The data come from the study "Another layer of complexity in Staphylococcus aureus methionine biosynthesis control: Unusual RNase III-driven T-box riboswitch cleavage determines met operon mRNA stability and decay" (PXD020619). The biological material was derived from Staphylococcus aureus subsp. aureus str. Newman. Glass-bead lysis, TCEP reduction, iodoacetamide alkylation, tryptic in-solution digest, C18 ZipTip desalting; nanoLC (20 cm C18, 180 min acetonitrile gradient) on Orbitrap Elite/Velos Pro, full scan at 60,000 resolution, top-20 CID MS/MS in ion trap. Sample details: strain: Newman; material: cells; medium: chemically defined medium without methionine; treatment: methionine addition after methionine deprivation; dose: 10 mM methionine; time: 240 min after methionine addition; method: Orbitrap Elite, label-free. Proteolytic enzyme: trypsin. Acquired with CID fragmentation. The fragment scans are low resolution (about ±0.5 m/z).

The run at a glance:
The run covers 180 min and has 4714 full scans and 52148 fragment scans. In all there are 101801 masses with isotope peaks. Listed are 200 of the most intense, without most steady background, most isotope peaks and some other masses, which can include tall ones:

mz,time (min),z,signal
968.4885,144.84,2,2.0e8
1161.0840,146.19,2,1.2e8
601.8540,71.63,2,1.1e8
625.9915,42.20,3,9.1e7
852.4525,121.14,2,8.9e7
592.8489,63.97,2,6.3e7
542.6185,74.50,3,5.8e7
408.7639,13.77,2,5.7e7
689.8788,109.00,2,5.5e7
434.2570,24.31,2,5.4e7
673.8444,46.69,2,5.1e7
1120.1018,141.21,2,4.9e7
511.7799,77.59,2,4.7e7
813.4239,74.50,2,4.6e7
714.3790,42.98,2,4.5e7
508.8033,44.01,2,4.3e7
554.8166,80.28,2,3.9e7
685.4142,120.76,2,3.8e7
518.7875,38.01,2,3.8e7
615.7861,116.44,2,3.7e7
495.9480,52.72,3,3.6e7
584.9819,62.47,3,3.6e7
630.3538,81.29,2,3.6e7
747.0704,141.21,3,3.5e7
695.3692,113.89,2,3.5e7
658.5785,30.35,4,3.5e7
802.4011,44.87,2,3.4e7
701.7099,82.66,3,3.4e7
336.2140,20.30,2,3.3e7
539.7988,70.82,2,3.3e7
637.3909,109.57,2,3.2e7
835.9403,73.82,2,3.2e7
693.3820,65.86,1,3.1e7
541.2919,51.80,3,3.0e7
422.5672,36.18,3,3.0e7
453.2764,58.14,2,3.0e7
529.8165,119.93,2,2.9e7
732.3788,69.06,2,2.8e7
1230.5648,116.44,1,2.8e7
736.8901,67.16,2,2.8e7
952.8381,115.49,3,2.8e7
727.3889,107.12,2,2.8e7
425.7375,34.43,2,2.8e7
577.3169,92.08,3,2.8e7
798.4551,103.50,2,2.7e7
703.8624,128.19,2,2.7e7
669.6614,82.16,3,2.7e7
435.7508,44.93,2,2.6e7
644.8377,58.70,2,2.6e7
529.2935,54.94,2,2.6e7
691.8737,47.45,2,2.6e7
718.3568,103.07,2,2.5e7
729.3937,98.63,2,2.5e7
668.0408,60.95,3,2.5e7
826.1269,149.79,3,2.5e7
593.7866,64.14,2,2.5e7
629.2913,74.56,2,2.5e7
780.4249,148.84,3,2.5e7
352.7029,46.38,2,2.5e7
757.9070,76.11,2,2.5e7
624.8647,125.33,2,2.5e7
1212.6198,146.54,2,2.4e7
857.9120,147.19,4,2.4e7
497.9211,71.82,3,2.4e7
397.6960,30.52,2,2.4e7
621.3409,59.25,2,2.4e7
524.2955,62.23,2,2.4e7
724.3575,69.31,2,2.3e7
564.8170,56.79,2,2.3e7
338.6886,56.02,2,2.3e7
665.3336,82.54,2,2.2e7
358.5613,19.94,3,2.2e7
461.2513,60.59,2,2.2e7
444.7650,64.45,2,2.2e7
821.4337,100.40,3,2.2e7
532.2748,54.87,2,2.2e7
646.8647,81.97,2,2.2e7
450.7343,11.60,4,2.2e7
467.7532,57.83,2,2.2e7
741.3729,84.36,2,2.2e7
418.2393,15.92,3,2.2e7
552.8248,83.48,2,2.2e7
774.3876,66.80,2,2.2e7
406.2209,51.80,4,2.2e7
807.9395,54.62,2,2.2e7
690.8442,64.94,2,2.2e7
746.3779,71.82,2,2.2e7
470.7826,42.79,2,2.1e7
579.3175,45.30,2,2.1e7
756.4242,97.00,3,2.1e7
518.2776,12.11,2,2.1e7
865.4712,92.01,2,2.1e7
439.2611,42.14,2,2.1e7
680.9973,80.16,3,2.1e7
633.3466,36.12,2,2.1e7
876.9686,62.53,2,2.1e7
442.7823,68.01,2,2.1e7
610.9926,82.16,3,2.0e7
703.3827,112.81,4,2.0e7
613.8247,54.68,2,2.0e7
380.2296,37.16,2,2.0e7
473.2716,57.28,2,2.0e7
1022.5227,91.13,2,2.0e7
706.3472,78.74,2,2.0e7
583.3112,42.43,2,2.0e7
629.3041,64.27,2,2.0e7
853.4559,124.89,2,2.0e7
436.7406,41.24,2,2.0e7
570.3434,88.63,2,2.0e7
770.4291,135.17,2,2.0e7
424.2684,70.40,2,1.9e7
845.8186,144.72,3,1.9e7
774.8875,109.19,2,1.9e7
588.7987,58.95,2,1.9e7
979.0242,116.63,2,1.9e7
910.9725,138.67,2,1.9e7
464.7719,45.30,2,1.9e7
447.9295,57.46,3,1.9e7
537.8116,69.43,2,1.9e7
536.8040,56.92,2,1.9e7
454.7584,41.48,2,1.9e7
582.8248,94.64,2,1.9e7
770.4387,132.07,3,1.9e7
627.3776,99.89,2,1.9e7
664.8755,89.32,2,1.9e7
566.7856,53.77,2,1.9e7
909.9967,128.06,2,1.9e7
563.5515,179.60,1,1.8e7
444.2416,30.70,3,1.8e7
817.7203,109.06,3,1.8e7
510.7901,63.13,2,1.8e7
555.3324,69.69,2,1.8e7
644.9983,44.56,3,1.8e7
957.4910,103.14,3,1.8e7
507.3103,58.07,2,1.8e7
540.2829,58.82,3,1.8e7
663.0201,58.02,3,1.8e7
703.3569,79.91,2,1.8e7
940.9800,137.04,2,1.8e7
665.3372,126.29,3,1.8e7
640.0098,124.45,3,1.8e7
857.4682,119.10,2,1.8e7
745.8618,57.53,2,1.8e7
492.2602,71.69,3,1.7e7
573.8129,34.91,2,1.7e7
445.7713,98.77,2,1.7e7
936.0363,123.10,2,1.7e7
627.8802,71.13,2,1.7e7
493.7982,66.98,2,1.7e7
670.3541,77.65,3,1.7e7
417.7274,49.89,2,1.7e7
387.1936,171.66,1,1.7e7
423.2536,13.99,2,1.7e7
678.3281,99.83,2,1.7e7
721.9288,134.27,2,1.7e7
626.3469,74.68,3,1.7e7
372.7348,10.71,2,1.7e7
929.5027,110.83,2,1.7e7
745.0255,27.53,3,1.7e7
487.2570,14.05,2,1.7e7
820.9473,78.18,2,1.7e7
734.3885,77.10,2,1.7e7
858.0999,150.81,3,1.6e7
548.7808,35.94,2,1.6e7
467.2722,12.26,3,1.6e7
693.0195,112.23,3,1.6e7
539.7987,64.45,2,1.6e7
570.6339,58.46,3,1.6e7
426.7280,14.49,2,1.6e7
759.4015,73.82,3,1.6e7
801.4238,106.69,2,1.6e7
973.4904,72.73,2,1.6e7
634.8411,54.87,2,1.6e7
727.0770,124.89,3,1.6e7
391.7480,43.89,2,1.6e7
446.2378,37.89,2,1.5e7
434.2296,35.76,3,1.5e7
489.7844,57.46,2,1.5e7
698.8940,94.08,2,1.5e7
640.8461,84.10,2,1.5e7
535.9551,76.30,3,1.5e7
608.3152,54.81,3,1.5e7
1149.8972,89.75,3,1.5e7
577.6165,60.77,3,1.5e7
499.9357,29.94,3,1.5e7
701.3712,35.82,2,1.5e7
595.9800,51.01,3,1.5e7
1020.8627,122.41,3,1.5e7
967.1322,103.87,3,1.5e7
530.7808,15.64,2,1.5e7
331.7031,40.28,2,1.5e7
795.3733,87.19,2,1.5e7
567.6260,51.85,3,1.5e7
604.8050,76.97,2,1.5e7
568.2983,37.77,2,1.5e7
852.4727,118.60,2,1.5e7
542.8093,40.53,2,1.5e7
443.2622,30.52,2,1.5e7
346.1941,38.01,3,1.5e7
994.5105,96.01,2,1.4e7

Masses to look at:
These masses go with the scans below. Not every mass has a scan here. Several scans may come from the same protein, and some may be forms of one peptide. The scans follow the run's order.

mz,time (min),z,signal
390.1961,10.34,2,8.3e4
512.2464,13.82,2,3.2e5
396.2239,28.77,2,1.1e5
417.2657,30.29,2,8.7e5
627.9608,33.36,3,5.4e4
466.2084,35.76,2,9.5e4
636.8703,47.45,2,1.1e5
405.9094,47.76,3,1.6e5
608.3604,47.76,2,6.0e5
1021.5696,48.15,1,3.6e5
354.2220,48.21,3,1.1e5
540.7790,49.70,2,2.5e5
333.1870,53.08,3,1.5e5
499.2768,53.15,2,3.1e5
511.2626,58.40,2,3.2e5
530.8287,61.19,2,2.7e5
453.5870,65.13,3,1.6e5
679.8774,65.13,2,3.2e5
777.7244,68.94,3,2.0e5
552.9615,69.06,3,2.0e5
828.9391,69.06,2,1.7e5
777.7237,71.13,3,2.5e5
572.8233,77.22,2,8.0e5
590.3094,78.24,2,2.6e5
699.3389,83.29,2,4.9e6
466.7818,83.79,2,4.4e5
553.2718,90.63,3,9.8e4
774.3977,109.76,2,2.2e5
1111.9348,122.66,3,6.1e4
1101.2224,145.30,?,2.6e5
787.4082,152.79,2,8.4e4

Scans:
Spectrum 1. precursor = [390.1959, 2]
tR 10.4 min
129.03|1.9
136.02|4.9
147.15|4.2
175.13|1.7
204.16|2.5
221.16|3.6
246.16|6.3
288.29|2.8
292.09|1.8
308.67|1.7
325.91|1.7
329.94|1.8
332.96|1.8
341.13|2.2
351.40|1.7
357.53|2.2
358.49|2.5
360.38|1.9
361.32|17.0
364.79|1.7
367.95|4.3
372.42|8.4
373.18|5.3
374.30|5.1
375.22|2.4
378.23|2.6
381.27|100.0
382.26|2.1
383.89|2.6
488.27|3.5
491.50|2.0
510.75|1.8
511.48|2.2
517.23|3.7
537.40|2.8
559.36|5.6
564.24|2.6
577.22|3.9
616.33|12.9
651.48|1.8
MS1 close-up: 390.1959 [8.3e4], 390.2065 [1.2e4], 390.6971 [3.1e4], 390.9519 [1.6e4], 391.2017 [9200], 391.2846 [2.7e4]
Explained peaks: y1 = 147.15, y2 = 204.16, y3 = 341.13, y4 = 488.27, y5 = 559.36, y6 = 616.33, b2 = 221.16, parent-H2O++ = 381.27
Proposed peptide: YGAFHGK (confidence 99%)
Protein: Aminotransferase (NWMN_2460, A0A0H3KF73)

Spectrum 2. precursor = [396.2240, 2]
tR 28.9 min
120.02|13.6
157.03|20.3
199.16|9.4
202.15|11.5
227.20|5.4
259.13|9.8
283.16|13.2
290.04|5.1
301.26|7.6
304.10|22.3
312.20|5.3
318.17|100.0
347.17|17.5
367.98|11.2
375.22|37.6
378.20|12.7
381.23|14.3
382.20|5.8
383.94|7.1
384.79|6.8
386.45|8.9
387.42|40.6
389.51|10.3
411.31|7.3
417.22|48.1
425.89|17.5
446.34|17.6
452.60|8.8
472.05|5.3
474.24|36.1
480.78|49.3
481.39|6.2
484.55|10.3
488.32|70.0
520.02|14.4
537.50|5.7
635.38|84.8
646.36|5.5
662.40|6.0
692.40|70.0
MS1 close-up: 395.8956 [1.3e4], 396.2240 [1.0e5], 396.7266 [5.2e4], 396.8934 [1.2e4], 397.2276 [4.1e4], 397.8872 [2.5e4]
Explained peaks: y3 = 318.17, y4 = 417.22, y5 = 488.32, y6 = 635.38, y7 = 692.40, b2 = 157.03, b3 = 304.10, b4 = 375.22, b5 = 474.24, y3-NH3 = 301.26, a4 or y7++ = 347.17, parent-H2O++ = 387.42, imm. F = 120.02
Proposed peptide: VGFAVGNK (confidence 99%)
Protein: Aminotransferase (NWMN_2460, A0A0H3KF73)

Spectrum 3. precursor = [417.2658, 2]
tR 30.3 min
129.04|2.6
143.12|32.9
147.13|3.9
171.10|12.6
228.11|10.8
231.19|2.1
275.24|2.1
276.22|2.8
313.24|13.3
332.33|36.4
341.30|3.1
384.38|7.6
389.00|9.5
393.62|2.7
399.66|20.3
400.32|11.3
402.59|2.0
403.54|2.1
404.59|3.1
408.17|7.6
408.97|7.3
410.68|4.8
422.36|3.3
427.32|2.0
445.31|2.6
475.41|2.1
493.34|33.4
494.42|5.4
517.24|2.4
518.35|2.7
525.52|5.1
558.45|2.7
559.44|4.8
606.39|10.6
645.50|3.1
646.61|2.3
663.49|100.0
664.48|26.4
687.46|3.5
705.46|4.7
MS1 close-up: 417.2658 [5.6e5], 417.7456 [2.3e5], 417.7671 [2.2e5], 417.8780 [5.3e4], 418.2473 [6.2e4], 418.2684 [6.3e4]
Explained peaks: y1 = 147.13, y2 = 275.24, y3 = 422.36, y4 = 493.34, y5 = 606.39, y6 = 663.49, y6++ = 332.33, y7++ = 389.00, b2 = 171.10, b3 = 228.11, b4 = 341.30, b6 = 559.44, b7 = 687.46, a2 = 143.12, a4 = 313.24, y4 isotope = 494.42, y6 isotope = 664.48
Proposed peptide: GIGLAFKK (confidence 99%)
Protein: Type II NADH:quinone oxidoreductase (SAV0941, Q99VE0)

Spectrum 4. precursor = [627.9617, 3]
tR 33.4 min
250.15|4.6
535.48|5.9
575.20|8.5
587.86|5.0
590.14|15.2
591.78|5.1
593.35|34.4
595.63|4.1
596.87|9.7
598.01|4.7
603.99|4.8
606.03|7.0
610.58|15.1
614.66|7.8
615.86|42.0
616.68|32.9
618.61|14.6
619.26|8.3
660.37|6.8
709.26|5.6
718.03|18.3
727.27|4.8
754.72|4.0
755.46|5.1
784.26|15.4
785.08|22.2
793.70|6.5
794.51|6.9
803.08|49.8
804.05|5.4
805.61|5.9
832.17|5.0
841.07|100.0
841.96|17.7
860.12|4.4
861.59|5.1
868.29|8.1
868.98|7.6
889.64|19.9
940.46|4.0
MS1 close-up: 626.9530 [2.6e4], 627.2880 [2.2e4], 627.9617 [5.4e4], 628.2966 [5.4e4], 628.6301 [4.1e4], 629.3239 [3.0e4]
Explained peaks: none
Proposed peptide: unidentified

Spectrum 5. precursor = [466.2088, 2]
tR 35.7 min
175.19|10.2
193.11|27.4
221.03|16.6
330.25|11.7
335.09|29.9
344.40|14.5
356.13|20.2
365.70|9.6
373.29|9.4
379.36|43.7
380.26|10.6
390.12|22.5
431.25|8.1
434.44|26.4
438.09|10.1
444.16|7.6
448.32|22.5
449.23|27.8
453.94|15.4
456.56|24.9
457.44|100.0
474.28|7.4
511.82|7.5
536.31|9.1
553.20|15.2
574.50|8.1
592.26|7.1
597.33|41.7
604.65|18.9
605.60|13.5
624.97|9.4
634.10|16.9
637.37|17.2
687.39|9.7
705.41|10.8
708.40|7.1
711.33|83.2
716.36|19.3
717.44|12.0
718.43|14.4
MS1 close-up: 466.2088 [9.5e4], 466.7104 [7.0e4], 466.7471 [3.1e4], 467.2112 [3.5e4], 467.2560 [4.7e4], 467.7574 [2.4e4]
Explained peaks: y1 = 175.19, y3 = 379.36, y5 = 597.33, y6 = 711.33, y6++ = 356.13, b2 = 221.03, b3 = 335.09, b5 = 553.20, b6-H2O = 592.26, a2 = 193.11, y4-NH3 or b4-NH3 = 449.23, parent-H2O++ = 457.44, y3 isotope = 380.26
Proposed peptide: GYNMSGFR (confidence 99%)
Protein: Aminotransferase (NWMN_2460, A0A0H3KF73)

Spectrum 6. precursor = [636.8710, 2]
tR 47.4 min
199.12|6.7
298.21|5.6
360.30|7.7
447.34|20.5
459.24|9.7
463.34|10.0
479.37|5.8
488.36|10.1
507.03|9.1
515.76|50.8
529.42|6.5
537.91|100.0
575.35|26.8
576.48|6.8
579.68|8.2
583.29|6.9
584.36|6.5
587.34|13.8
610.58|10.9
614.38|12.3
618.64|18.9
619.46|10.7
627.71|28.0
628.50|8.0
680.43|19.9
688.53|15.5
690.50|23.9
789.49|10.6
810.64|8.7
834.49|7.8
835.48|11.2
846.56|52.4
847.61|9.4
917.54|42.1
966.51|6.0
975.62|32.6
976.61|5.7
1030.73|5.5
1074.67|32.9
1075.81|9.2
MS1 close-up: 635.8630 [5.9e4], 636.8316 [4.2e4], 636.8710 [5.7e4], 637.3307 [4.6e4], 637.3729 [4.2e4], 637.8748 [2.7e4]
Explained peaks: y3 = 463.34, y5 = 690.50, y6 = 789.49, y7 = 846.56, y8 = 975.62, y8++ = 488.36, y9 = 1074.67, y9++ = 537.91, y10++ = 587.34, b2 = 199.12, b3 = 298.21, b6 = 583.29, b8 = 810.64, y8-H2O++ = 479.37, b7-NH3 = 680.43, y7 isotope = 847.61, y8 isotope = 976.61, y9 isotope = 1075.81
Proposed peptide: VVVEGVNIMK(cam)K (confidence 40%); alternatively VVVEGVNIM(cam)KK (confidence 30%); alternatively something unlisted (confidence 30%)
These differ only in where the modification sits.
Protein: Large ribosomal subunit protein uL24 (rplX, A6QJ81), if the peptide is right

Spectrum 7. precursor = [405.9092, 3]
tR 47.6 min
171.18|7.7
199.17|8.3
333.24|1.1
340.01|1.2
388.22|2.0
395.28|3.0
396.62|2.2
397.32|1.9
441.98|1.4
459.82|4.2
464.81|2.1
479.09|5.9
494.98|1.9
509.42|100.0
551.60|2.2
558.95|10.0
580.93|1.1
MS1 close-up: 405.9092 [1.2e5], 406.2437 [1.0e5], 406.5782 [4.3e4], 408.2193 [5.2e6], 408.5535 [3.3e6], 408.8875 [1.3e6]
Explained peaks: y7++ = 395.28, y8++ = 459.82, y9++ = 509.42, y10++ = 558.95, b2 = 199.17, y3-H2O = 388.22, a2 = 171.18
Proposed peptide: VVVEGVNIMKK (confidence 90%)
Protein: Large ribosomal subunit protein uL24 (rplX, A6QJ81)

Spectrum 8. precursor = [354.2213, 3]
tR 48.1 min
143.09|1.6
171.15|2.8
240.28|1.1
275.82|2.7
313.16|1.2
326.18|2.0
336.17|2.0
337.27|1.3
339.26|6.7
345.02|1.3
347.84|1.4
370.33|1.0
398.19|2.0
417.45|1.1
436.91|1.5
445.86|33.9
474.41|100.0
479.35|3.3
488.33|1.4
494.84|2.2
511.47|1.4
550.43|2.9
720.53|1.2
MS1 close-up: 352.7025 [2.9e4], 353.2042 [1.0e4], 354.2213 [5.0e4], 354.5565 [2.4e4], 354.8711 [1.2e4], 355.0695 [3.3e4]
Compared with scan 3, this peptide measures about 227.13 Da heavier. Moved by the same mass, divided by the ion's charge: scan 3's b2 to 398.19 (b5 here), y4 to 720.53 (y6 here), y6++ to 445.86 (y8++ here).
Explained peaks: y3 = 479.35, y4 = 550.43, y4++ = 275.82, y6 = 720.53, y8++ = 445.86, y9++ = 474.41, b2 = 171.15, b5 = 398.19
Proposed peptide: IGGIGLAFK(cam)K (confidence 65%); alternatively IGGIGLAFKK(cam) (confidence 5%); alternatively something unlisted (confidence 30%)
These differ only in where the modification sits.
Protein: Type II NADH:quinone oxidoreductase (SAV0941, Q99VE0), if the peptide is right

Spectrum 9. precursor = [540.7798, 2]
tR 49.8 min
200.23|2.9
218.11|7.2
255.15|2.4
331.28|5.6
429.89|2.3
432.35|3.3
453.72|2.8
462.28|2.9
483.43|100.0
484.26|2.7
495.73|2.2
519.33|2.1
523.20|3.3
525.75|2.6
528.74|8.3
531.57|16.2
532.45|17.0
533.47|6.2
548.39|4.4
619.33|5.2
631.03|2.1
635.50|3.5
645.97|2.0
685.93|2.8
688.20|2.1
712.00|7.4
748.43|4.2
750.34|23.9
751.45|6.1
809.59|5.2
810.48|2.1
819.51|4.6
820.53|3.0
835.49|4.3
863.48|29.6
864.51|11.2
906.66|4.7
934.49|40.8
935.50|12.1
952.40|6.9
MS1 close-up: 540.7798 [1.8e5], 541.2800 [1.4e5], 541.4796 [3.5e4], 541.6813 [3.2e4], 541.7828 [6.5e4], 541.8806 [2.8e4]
Explained peaks: y2 = 218.11, y3 = 331.28, y4 = 462.28, y7 = 809.59, y8++ = 483.43, b4 = 548.39, b5 = 619.33, b6 = 750.34, b7 = 863.48, b8 = 934.49, y2-H2O = 200.23, b2-NH3 = 255.15, a7 = 835.49, parent-H2O++ = 531.57, b6 isotope = 751.45, y7 isotope = 810.48, b7 isotope = 864.51, b8 isotope = 935.50
Proposed peptide: DRFEAMLAK (confidence 99%)
Protein: Aminotransferase (NWMN_2460, A0A0H3KF73)

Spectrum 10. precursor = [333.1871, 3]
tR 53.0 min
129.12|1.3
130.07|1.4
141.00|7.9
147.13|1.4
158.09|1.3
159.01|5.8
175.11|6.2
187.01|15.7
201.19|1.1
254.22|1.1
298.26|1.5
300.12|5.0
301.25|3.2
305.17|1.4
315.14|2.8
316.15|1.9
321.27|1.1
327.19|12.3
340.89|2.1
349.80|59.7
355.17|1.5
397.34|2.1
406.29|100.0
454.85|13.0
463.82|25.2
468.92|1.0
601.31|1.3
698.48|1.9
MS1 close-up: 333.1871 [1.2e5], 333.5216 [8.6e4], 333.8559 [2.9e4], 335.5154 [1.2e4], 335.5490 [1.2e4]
Explained peaks: y5 = 601.31, y6++ = 349.80, y7++ = 406.29, y8++ = 463.82, b2 = 187.01, b3 = 300.12, y8-H2O++ = 454.85, a2 = 159.01, parent-H2O+++ = 327.19
Proposed peptide: ADLPFVHAK (confidence 99%)
Protein: Aminotransferase (NWMN_2460, A0A0H3KF73)

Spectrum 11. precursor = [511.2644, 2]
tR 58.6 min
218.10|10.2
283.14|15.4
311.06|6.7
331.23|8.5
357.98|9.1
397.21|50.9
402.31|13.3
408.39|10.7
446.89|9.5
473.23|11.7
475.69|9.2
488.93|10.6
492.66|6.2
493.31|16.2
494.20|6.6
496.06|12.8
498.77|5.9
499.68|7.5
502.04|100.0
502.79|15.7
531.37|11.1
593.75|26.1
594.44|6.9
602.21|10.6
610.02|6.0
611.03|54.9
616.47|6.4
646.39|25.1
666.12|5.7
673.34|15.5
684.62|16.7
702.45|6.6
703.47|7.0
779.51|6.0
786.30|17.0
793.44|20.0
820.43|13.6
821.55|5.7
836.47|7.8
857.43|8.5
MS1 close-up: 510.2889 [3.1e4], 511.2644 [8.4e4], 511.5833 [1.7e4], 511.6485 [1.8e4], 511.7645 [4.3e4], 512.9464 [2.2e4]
Explained peaks: y2 = 218.10, y3 = 331.23, y4 = 402.31, y5 = 531.37, y6 = 646.39, y7 = 793.44, y7++ = 397.21, y8++ = 446.89, b4-H2O = 473.23, b5-H2O = 602.21, b6-H2O = 673.34, b7-H2O = 786.30, b8-H2O = 857.43, parent-H2O++ = 502.04
Proposed peptide: EVFDEAIAK (confidence 99%)
Protein: Aminotransferase (NWMN_2460, A0A0H3KF73)

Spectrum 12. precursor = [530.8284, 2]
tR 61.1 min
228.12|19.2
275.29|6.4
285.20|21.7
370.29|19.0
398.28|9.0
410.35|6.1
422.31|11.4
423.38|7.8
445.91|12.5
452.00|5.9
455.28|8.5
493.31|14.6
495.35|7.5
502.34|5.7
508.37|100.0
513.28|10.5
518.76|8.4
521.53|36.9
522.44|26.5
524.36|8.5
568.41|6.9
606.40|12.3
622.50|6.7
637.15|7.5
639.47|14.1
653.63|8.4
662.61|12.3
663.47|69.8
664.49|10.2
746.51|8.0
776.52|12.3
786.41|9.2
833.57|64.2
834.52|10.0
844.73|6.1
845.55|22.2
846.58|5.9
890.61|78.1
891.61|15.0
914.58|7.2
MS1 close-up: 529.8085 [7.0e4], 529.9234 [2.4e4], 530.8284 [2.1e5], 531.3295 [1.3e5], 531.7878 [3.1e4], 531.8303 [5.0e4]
Compared with scan 3, this peptide measures about 227.13 Da heavier. Shared peaks include scan 3's y2, y3, y4, y5 and y6. Shifted by that mass: scan 3's b2 to 398.28 (b4 here), b3 to 455.28 (b5 here), b4 to 568.41 (b6 here), b6 to 786.41 (b8 here), b7 to 914.58 (b9 here).
Explained peaks: y2 = 275.29, y3 = 422.31, y4 = 493.31, y5 = 606.40, y6 = 663.47, y7 = 776.52, y8 = 833.57, y9 = 890.61, y9++ = 445.91, b2 = 228.12, b3 = 285.20, b4 = 398.28, b5 = 455.28, b6 = 568.41, b7 = 639.47, b8 = 786.41, b9 = 914.58, a4 = 370.29, parent-H2O++ = 521.53, y6 isotope = 664.49, y8 isotope = 834.52, y9 isotope = 891.61
Proposed peptide: (cam)-IGGIGLAFKK (confidence 85%); alternatively something unlisted (confidence 15%)
Protein: Type II NADH:quinone oxidoreductase (SAV0941, Q99VE0)

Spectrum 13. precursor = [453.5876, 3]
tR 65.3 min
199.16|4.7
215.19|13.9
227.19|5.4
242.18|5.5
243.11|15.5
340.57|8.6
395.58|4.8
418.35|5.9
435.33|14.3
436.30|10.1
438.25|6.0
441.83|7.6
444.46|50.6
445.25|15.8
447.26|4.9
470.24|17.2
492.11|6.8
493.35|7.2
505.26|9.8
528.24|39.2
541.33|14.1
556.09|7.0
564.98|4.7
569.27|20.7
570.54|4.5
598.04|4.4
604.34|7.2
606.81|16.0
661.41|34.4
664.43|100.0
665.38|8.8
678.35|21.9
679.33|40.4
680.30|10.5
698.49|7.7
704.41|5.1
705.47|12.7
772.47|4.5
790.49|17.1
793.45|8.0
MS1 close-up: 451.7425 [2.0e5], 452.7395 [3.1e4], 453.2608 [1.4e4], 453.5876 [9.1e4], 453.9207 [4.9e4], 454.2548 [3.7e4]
Explained peaks: y4 = 505.26, y5 = 604.34, y6 = 661.41, y7 = 790.49, b4 = 470.24, b5 = 569.27, b6 = 698.49, b11++ = 606.81, b10++ or a5 = 541.33
Proposed peptide: DRVVVEGVNIMK (confidence 99%)
Protein: Large ribosomal subunit protein uL24 (rplX, A6QJ81)

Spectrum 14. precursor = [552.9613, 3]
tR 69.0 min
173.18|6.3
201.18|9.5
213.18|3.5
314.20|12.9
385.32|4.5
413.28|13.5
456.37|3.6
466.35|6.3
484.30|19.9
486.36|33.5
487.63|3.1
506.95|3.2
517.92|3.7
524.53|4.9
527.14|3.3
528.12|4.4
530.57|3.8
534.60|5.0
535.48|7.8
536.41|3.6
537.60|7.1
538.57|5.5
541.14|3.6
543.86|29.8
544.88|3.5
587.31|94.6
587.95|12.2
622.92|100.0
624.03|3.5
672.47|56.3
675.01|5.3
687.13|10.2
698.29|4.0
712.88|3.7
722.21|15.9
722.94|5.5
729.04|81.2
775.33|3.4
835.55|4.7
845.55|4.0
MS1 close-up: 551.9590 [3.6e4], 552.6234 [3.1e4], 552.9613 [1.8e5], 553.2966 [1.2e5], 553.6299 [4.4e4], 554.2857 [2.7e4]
Explained peaks: y11++ = 587.31, y12++ = 622.92, y13++ = 672.47, y14++ = 729.04, y14+++ = 486.36, b2 = 201.18, b3 = 314.20, b4 = 413.28, b5 = 484.30, b11++ = 534.60, b5-H2O = 466.35, b9-H2O = 845.55, a2 = 173.18
Proposed peptide: SILVAPGKPFGEN(deam)GNR (confidence 65%); alternatively SILVAPGKPFGENGN(deam)R (confidence 10%); alternatively something unlisted (confidence 25%)
These differ only in where the modification sits.
Protein: Aminotransferase (NWMN_2460, A0A0H3KF73), if the peptide is right

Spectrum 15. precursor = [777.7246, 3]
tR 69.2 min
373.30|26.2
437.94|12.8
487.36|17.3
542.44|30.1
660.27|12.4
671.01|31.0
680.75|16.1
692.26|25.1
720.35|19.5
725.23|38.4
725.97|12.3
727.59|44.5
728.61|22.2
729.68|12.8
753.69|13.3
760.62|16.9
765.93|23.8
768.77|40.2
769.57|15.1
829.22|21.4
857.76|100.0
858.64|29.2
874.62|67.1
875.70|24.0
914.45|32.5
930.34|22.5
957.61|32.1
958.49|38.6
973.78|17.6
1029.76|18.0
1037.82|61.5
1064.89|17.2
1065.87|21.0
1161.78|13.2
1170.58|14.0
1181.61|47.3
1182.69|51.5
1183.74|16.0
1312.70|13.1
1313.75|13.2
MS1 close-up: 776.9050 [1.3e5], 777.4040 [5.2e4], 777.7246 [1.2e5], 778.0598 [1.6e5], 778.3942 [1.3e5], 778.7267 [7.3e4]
Explained peaks: y7 = 727.59, y8 = 874.62, y8++ = 437.94, y9 = 973.78, y11 = 1161.78, y16++ = 829.22, y17++ = 857.76, y18++ = 914.45, y19++ = 957.61, y20++ = 1037.82, y20+++ = 692.26, y21+++ = 725.23, b12 = 1170.58, b21++ = 1064.89, b14-H2O++ = 671.01, b15-H2O++ = 720.35, b5-H2O or y9++ = 487.36, y7 isotope = 728.61, y8 isotope = 875.70
Proposed peptide: GTVC(cam)SLGSHDGVGMVFGK(cam)PIAGK (confidence 25%); alternatively GTVC(cam)SLGSHDGVGMVFGKPIAGK(cam) (confidence 5%); alternatively something unlisted (confidence 70%)
These differ only in where the modification sits.
Protein: Type II NADH:quinone oxidoreductase (SAV0941, Q99VE0), if the peptide is right

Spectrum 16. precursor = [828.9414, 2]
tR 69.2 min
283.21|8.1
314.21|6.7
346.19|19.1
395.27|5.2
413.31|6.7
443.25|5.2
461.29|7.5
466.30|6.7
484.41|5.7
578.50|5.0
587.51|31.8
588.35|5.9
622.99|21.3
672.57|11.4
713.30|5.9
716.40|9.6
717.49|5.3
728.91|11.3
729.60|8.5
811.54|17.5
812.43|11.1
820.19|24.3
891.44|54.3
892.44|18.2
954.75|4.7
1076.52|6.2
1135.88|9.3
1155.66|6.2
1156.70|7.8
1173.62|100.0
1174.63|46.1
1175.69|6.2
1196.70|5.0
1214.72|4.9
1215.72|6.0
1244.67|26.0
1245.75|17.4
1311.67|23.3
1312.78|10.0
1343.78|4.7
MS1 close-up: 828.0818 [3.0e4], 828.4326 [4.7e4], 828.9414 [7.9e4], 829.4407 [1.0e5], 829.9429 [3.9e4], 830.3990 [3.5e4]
Explained peaks: y3 = 346.19, y4 = 461.29, y8 = 891.44, y10 = 1076.52, y11 = 1173.62, y11++ = 587.51, y12 = 1244.67, y12++ = 622.99, y13 = 1343.78, y13++ = 672.57, y14++ = 728.91, b3 = 314.21, b4 = 413.31, b5 = 484.41, b12 = 1196.70, b13 = 1311.67, y4-H2O = 443.25, y11-H2O = 1155.66, y11-NH3 = 1156.70, y11-H2O++ = 578.50, b4-H2O = 395.27, b5-H2O = 466.30, parent-H2O++ = 820.19, y8 isotope = 892.44, y11 isotope = 1174.63, y12 isotope = 1245.75, b13 isotope = 1312.78
Proposed peptide: SILVAPGKPFGEN(deam)GNR (confidence 99%)
Protein: Aminotransferase (NWMN_2460, A0A0H3KF73)

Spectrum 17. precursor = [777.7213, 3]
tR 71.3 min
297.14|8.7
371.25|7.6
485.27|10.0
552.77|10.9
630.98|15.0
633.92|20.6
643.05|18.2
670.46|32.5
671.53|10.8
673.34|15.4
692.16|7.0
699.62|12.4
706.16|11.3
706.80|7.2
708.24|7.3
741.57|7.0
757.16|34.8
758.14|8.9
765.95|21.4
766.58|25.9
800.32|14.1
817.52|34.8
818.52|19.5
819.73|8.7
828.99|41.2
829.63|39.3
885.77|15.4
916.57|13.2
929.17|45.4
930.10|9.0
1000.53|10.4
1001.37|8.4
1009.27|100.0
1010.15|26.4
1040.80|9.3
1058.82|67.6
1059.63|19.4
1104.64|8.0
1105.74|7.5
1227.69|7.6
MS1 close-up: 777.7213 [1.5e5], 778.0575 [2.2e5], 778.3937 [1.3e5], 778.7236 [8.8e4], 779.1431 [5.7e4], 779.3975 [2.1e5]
Explained peaks: y5 = 485.27, y7 = 670.46, y8 = 817.52, y9 = 916.57, y11 = 1104.64, y11++ = 552.77, y13++ = 630.98, y15++ = 757.16, y17++ = 828.99, y18++ = 885.77, y19++ = 929.17, y20++ = 1009.27, y20+++ = 673.34, y21++ = 1058.82, y21+++ = 706.16, b12 = 1227.69, b13++ = 643.05, b14++ = 708.24, y4-NH3 = 371.25, b3-H2O = 297.14, b13-H2O++ = 633.92, b14-H2O++ = 699.62, y7 isotope = 671.53, y8 isotope = 818.52
Proposed peptide: (cam)-GTVC(cam)SLGSHDGVGMVFGKPIAGK (confidence 65%); alternatively something unlisted (confidence 35%)
Protein: Type II NADH:quinone oxidoreductase (SAV0941, Q99VE0), if the peptide is right

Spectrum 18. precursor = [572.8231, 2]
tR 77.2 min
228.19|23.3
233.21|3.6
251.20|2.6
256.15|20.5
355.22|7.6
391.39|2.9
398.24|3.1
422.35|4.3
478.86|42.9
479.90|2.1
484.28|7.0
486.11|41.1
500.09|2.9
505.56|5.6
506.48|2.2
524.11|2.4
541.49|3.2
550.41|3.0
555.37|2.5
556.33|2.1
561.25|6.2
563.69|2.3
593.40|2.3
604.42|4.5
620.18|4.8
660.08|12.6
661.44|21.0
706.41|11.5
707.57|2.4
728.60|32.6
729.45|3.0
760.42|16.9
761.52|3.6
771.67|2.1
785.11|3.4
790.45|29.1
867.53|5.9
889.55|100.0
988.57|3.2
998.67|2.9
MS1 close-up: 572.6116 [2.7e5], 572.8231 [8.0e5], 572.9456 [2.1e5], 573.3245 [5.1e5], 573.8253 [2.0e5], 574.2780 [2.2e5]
Against scan 13, the neutral mass is about 214.11 Da lighter. The peaks in common include scan 13's y5, y6 and y7. Shifted by that mass: scan 13's b4 to 256.15 (b2 here), b5 to 355.22 (b3 here), b6 to 484.28 (b4 here).
Explained peaks: y3 = 391.39, y5 = 604.42, y6 = 661.44, y7 = 790.45, y8 = 889.55, y9 = 988.57, b2 = 256.15, b3 = 355.22, b4 = 484.28, b8 = 867.53, b9 = 998.67, a2 = 228.19
Proposed peptide: (cam)-VVVEGVNIMK (confidence 85%); alternatively something unlisted (confidence 15%)
Protein: Large ribosomal subunit protein uL24 (rplX, A6QJ81)

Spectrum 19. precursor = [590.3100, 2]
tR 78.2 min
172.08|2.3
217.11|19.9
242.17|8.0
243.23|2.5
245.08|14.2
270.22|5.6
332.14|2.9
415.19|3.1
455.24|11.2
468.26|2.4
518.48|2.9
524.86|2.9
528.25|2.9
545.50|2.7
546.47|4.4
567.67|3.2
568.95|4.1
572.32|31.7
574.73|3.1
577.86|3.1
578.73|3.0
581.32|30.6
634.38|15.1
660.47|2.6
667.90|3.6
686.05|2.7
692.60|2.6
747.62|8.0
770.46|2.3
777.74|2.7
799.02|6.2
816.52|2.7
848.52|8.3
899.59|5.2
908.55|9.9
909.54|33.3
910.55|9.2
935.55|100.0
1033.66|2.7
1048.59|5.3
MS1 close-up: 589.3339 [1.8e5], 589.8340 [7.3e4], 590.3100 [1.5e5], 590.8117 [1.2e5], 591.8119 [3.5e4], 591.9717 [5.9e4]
Explained peaks: y5 = 634.38, y6 = 747.62, y7 = 848.52, y8 = 935.55, y8++ = 468.26, y9 = 1048.59, y9++ = 524.86, b2 = 245.08, b3 = 332.14, b5 = 546.47, b6 = 660.47, b9 = 1033.66, b4-H2O = 415.19, b5-H2O = 528.25, a2 = 217.11, parent-H2O++ = 581.32
Proposed peptide: MISTLNEIMK (confidence 99%)
Protein: RecJ-like phosphoesterase (NWMN_1598, A0A0H3K906)

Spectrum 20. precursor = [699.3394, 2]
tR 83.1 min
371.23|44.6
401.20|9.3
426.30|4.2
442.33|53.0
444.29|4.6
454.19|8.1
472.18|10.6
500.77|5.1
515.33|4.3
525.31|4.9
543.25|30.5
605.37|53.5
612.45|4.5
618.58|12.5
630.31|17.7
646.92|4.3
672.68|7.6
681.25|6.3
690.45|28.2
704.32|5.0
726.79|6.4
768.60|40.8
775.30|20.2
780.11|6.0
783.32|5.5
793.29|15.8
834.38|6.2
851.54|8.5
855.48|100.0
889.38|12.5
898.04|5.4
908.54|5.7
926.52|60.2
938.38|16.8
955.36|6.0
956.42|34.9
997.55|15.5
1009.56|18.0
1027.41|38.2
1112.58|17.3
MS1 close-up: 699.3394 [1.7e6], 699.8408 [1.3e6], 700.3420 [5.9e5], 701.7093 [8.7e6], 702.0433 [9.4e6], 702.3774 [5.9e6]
Explained peaks: none
Proposed peptide: no reliable match

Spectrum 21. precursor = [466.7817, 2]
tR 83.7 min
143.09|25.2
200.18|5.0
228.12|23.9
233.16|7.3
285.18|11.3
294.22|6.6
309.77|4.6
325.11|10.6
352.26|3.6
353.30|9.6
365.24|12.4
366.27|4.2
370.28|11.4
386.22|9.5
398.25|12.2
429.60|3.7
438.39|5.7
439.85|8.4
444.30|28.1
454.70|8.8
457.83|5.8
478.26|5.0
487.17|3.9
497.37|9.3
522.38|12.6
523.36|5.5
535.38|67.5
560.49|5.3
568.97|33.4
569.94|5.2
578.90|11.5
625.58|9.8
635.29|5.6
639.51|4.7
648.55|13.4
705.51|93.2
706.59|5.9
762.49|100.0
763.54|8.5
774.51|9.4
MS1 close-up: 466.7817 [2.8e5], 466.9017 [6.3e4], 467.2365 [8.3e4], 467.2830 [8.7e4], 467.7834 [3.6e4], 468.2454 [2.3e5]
Against scan 12, this peptide measures about 128.09 Da lighter. Shared peaks include scan 12's b2, b3, b4 and b7. Moved by the same mass: that scan's y3 to 294.22 (y2 here), y4 to 365.24 (y3 here), y5 to 478.26 (y4 here), y6 to 535.38 (y5 here), y7 to 648.55 (y6 here).
Explained peaks: y2 = 294.22, y3 = 365.24, y4 = 478.26, y5 = 535.38, y6 = 648.55, y7 = 705.51, y7++ = 353.30, y8 = 762.49, b2 = 228.12, b3 = 285.18, b4 = 398.25, b7 = 639.51, a1 = 143.09, a2 = 200.18, a4 = 370.28, parent-H2O++ = 457.83, y3 isotope = 366.27, y7 isotope = 706.59, y8 isotope = 763.54
Proposed peptide: (cam)-IGGIGLAFK (confidence 80%); alternatively something unlisted (confidence 20%)
Protein: Type II NADH:quinone oxidoreductase (SAV0941, Q99VE0), if the peptide is right

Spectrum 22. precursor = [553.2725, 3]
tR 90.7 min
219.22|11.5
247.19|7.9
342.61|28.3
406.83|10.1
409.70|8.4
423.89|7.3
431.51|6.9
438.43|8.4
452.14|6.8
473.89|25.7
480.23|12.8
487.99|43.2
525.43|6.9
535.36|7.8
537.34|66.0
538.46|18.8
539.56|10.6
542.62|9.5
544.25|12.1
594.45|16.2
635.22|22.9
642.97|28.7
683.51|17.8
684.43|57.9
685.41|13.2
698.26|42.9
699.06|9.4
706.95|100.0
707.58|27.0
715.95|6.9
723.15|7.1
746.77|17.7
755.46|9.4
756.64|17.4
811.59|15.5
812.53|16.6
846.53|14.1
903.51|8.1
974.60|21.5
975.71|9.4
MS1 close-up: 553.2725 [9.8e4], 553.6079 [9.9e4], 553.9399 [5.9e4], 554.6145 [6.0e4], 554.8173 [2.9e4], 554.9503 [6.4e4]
Explained peaks: y4 = 480.23, y5 = 537.34, y6 = 684.43, y7 = 755.46, y8 = 812.53, y8++ = 406.83, b6 = 683.51, b7 = 846.53, b7++ = 423.89, b8 = 903.51, b8++ = 452.14, b9 = 974.60, b9++ = 487.99, b14++ = 756.64, b5-H2O = 594.45, b6++ or y6++ = 342.61, y5 isotope = 538.46, y6 isotope = 685.41, b9 isotope = 975.71
Proposed peptide: IVHDFAYGAFGFDAK (confidence 99%)
Protein: Aminotransferase (NWMN_2460, A0A0H3KF73)

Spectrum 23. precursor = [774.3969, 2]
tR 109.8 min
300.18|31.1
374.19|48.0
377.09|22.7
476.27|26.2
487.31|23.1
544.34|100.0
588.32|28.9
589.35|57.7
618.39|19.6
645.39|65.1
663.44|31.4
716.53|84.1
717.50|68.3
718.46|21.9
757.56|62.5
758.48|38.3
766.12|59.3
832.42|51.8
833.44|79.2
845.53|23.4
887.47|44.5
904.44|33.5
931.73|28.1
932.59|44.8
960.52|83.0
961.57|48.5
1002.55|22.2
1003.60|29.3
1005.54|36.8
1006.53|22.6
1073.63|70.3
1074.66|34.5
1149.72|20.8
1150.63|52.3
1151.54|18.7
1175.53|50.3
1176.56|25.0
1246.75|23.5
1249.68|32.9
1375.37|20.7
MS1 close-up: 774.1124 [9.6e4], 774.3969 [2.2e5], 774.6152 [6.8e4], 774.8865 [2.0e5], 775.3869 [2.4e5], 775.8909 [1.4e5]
Explained peaks: y5 = 588.32, y7 = 832.42, y9 = 1002.55, y10 = 1149.72, b2 = 300.18, b6 = 716.53, b8 = 960.52, a5 = 589.35, b8 isotope = 961.57
Proposed peptide: IWVFAVDEGNEIR (confidence 99%)
Protein: RecJ-like phosphoesterase (NWMN_1598, A0A0H3K906)

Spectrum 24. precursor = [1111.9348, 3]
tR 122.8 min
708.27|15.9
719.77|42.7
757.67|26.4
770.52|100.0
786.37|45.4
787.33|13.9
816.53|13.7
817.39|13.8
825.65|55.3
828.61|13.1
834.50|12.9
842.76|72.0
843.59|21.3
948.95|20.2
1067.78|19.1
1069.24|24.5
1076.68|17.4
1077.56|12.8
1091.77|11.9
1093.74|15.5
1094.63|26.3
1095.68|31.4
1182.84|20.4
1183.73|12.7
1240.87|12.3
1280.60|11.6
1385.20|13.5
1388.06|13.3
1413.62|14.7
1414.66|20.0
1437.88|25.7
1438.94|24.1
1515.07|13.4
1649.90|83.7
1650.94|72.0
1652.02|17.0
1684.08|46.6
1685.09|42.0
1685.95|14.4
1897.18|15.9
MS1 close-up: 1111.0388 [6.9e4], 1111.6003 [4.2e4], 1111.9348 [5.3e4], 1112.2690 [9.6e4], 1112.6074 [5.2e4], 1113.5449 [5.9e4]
Explained peaks: y10 = 1182.84, y13 = 1437.88, y13++ = 719.77, y15 = 1649.90, y15++ = 825.65, y24++ = 1280.60, y26++ = 1385.20, b14 = 1515.07, b15++ = 786.37, b16++ = 842.76, b18 = 1897.18, b18++ = 948.95, b21++ = 1076.68, y6-NH3 = 770.52, y15-H2O++ = 816.53, b21-H2O++ or y9-H2O = 1067.78, y10 isotope = 1183.73, y13 isotope = 1438.94, y15 isotope = 1650.94
Proposed peptide: KIEHGPLPLIN(deam)MAVGIPDGPTPQGIIDHFQK (confidence 65%); alternatively KIEHGPLPLINMAVGIPDGPTPQGIIDHFQK via the M+1 peak (confidence 5%); alternatively something unlisted (confidence 30%)
Either deamidation, or the instrument picked a heavier isotope.
Protein: Aminotransferase (NWMN_2460, A0A0H3KF73), if the peptide is right

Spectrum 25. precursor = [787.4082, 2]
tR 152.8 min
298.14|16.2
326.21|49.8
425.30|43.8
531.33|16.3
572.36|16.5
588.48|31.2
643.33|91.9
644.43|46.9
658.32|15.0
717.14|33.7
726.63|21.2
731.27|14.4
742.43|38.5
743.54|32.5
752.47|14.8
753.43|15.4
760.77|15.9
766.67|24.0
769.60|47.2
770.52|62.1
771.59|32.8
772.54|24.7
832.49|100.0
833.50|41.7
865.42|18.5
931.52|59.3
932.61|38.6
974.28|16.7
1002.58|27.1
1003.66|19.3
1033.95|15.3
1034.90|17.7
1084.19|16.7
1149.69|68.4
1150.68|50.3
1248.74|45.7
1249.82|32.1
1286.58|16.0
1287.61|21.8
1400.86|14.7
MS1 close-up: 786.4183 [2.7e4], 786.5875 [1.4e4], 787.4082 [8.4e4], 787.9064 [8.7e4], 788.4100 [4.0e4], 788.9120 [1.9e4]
Compared with scan 23, the neutral mass is about 26.02 Da heavier. Recurring here: scan 23's y5, y7, y9 and y10. Moved by the same mass: scan 23's b2 to 326.21, b6 to 742.43.
Explained peaks: y4 = 531.33, y5 = 588.48, y6 = 717.14, y7 = 832.49, y8 = 931.52, y9 = 1002.58, y10 = 1149.69, y11 = 1248.74, b2 = 326.21, b3 = 425.30, b4 = 572.36, b5 = 643.33, b6 = 742.43, b11 = 1286.58, a2 = 298.14, b5 isotope = 644.43, y7 isotope = 833.50, y8 isotope = 932.61, y9 isotope = 1003.66, y10 isotope = 1150.68, y11 isotope = 1249.82
Proposed peptide: (+26)-IWVFAVDEGNEIR (confidence 85%); alternatively something unlisted (confidence 15%)
Protein: RecJ-like phosphoesterase (NWMN_1598, A0A0H3K906)

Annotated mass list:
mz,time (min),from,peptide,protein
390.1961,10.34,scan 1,YGAFHGK,Aminotransferase (A0A0H3KF73)
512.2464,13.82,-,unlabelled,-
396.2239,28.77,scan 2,VGFAVGNK,Aminotransferase (A0A0H3KF73)
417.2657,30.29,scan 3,GIGLAFKK,SAV0941
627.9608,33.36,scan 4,unlabelled,-
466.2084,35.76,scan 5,GYNMSGFR,Aminotransferase (A0A0H3KF73)
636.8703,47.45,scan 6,VVVEGVNIMK(cam)K (only a guess),"rplX, if the peptide is right"
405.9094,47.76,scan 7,VVVEGVNIMKK,rplX
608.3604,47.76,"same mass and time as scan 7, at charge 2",VVVEGVNIMKK,rplX
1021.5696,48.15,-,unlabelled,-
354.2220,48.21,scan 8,IGGIGLAFK(cam)K (uncertain),"SAV0941, if the peptide is right"
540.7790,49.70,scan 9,DRFEAMLAK,Aminotransferase (A0A0H3KF73)
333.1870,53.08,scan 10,ADLPFVHAK,Aminotransferase (A0A0H3KF73)
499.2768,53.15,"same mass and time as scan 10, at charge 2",ADLPFVHAK,Aminotransferase (A0A0H3KF73)
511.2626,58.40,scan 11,EVFDEAIAK,Aminotransferase (A0A0H3KF73)
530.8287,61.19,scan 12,(cam)-IGGIGLAFKK,SAV0941
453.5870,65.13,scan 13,DRVVVEGVNIMK,rplX
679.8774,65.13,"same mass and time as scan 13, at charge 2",DRVVVEGVNIMK,rplX
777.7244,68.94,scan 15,GTVC(cam)SLGSHDGVGMVFGK(cam)PIAGK (only a guess),"SAV0941, if the peptide is right"
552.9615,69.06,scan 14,SILVAPGKPFGEN(deam)GNR (uncertain),"Aminotransferase (A0A0H3KF73), if the peptide is right"
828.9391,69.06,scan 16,SILVAPGKPFGEN(deam)GNR,Aminotransferase (A0A0H3KF73)
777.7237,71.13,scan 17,(cam)-GTVC(cam)SLGSHDGVGMVFGKPIAGK (uncertain),"SAV0941, if the peptide is right"
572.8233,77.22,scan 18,(cam)-VVVEGVNIMK,rplX
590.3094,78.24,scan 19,MISTLNEIMK,RecJ-like phosphoesterase (A0A0H3K906)
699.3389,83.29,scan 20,unlabelled,-
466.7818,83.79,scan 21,(cam)-IGGIGLAFK (uncertain),"SAV0941, if the peptide is right"
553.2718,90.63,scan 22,IVHDFAYGAFGFDAK,Aminotransferase (A0A0H3KF73)
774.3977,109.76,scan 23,IWVFAVDEGNEIR,RecJ-like phosphoesterase (A0A0H3K906)
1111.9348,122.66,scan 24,KIEHGPLPLIN(deam)MAVGIPDGPTPQGIIDHFQK (uncertain),"Aminotransferase (A0A0H3KF73), if the peptide is right"
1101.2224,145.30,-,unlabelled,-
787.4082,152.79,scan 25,(+26)-IWVFAVDEGNEIR,RecJ-like phosphoesterase (A0A0H3K906)

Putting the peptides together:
- Scans 1, 2, 5, 9, 10, 11, 16 and 22: 8 peptides of Aminotransferase (NWMN_2460, A0A0H3KF73). These scans cover residues 61-67, 181-189, 197-211, 234-249, 297-314 and 341-356 of its 384 residues. Scans 14 and 24 may belong here too.
- Scans 3 and 12: 2 peptides of Type II NADH:quinone oxidoreductase (SAV0941, Q99VE0). These scans cover residues 390-399 of its 402 residues. Scans 8, 15, 17 and 21 may belong here too.
- Scans 7, 13 and 18: 3 peptides of Large ribosomal subunit protein uL24 (rplX, A6QJ81). These scans cover residues 31-43 of its 105 residues. Scan 6 may belong here too.
- Scans 19, 23 and 25: 2 peptides of RecJ-like phosphoesterase (NWMN_1598, A0A0H3K906). These scans cover residues 1-10 and 252-264 of its 313 residues.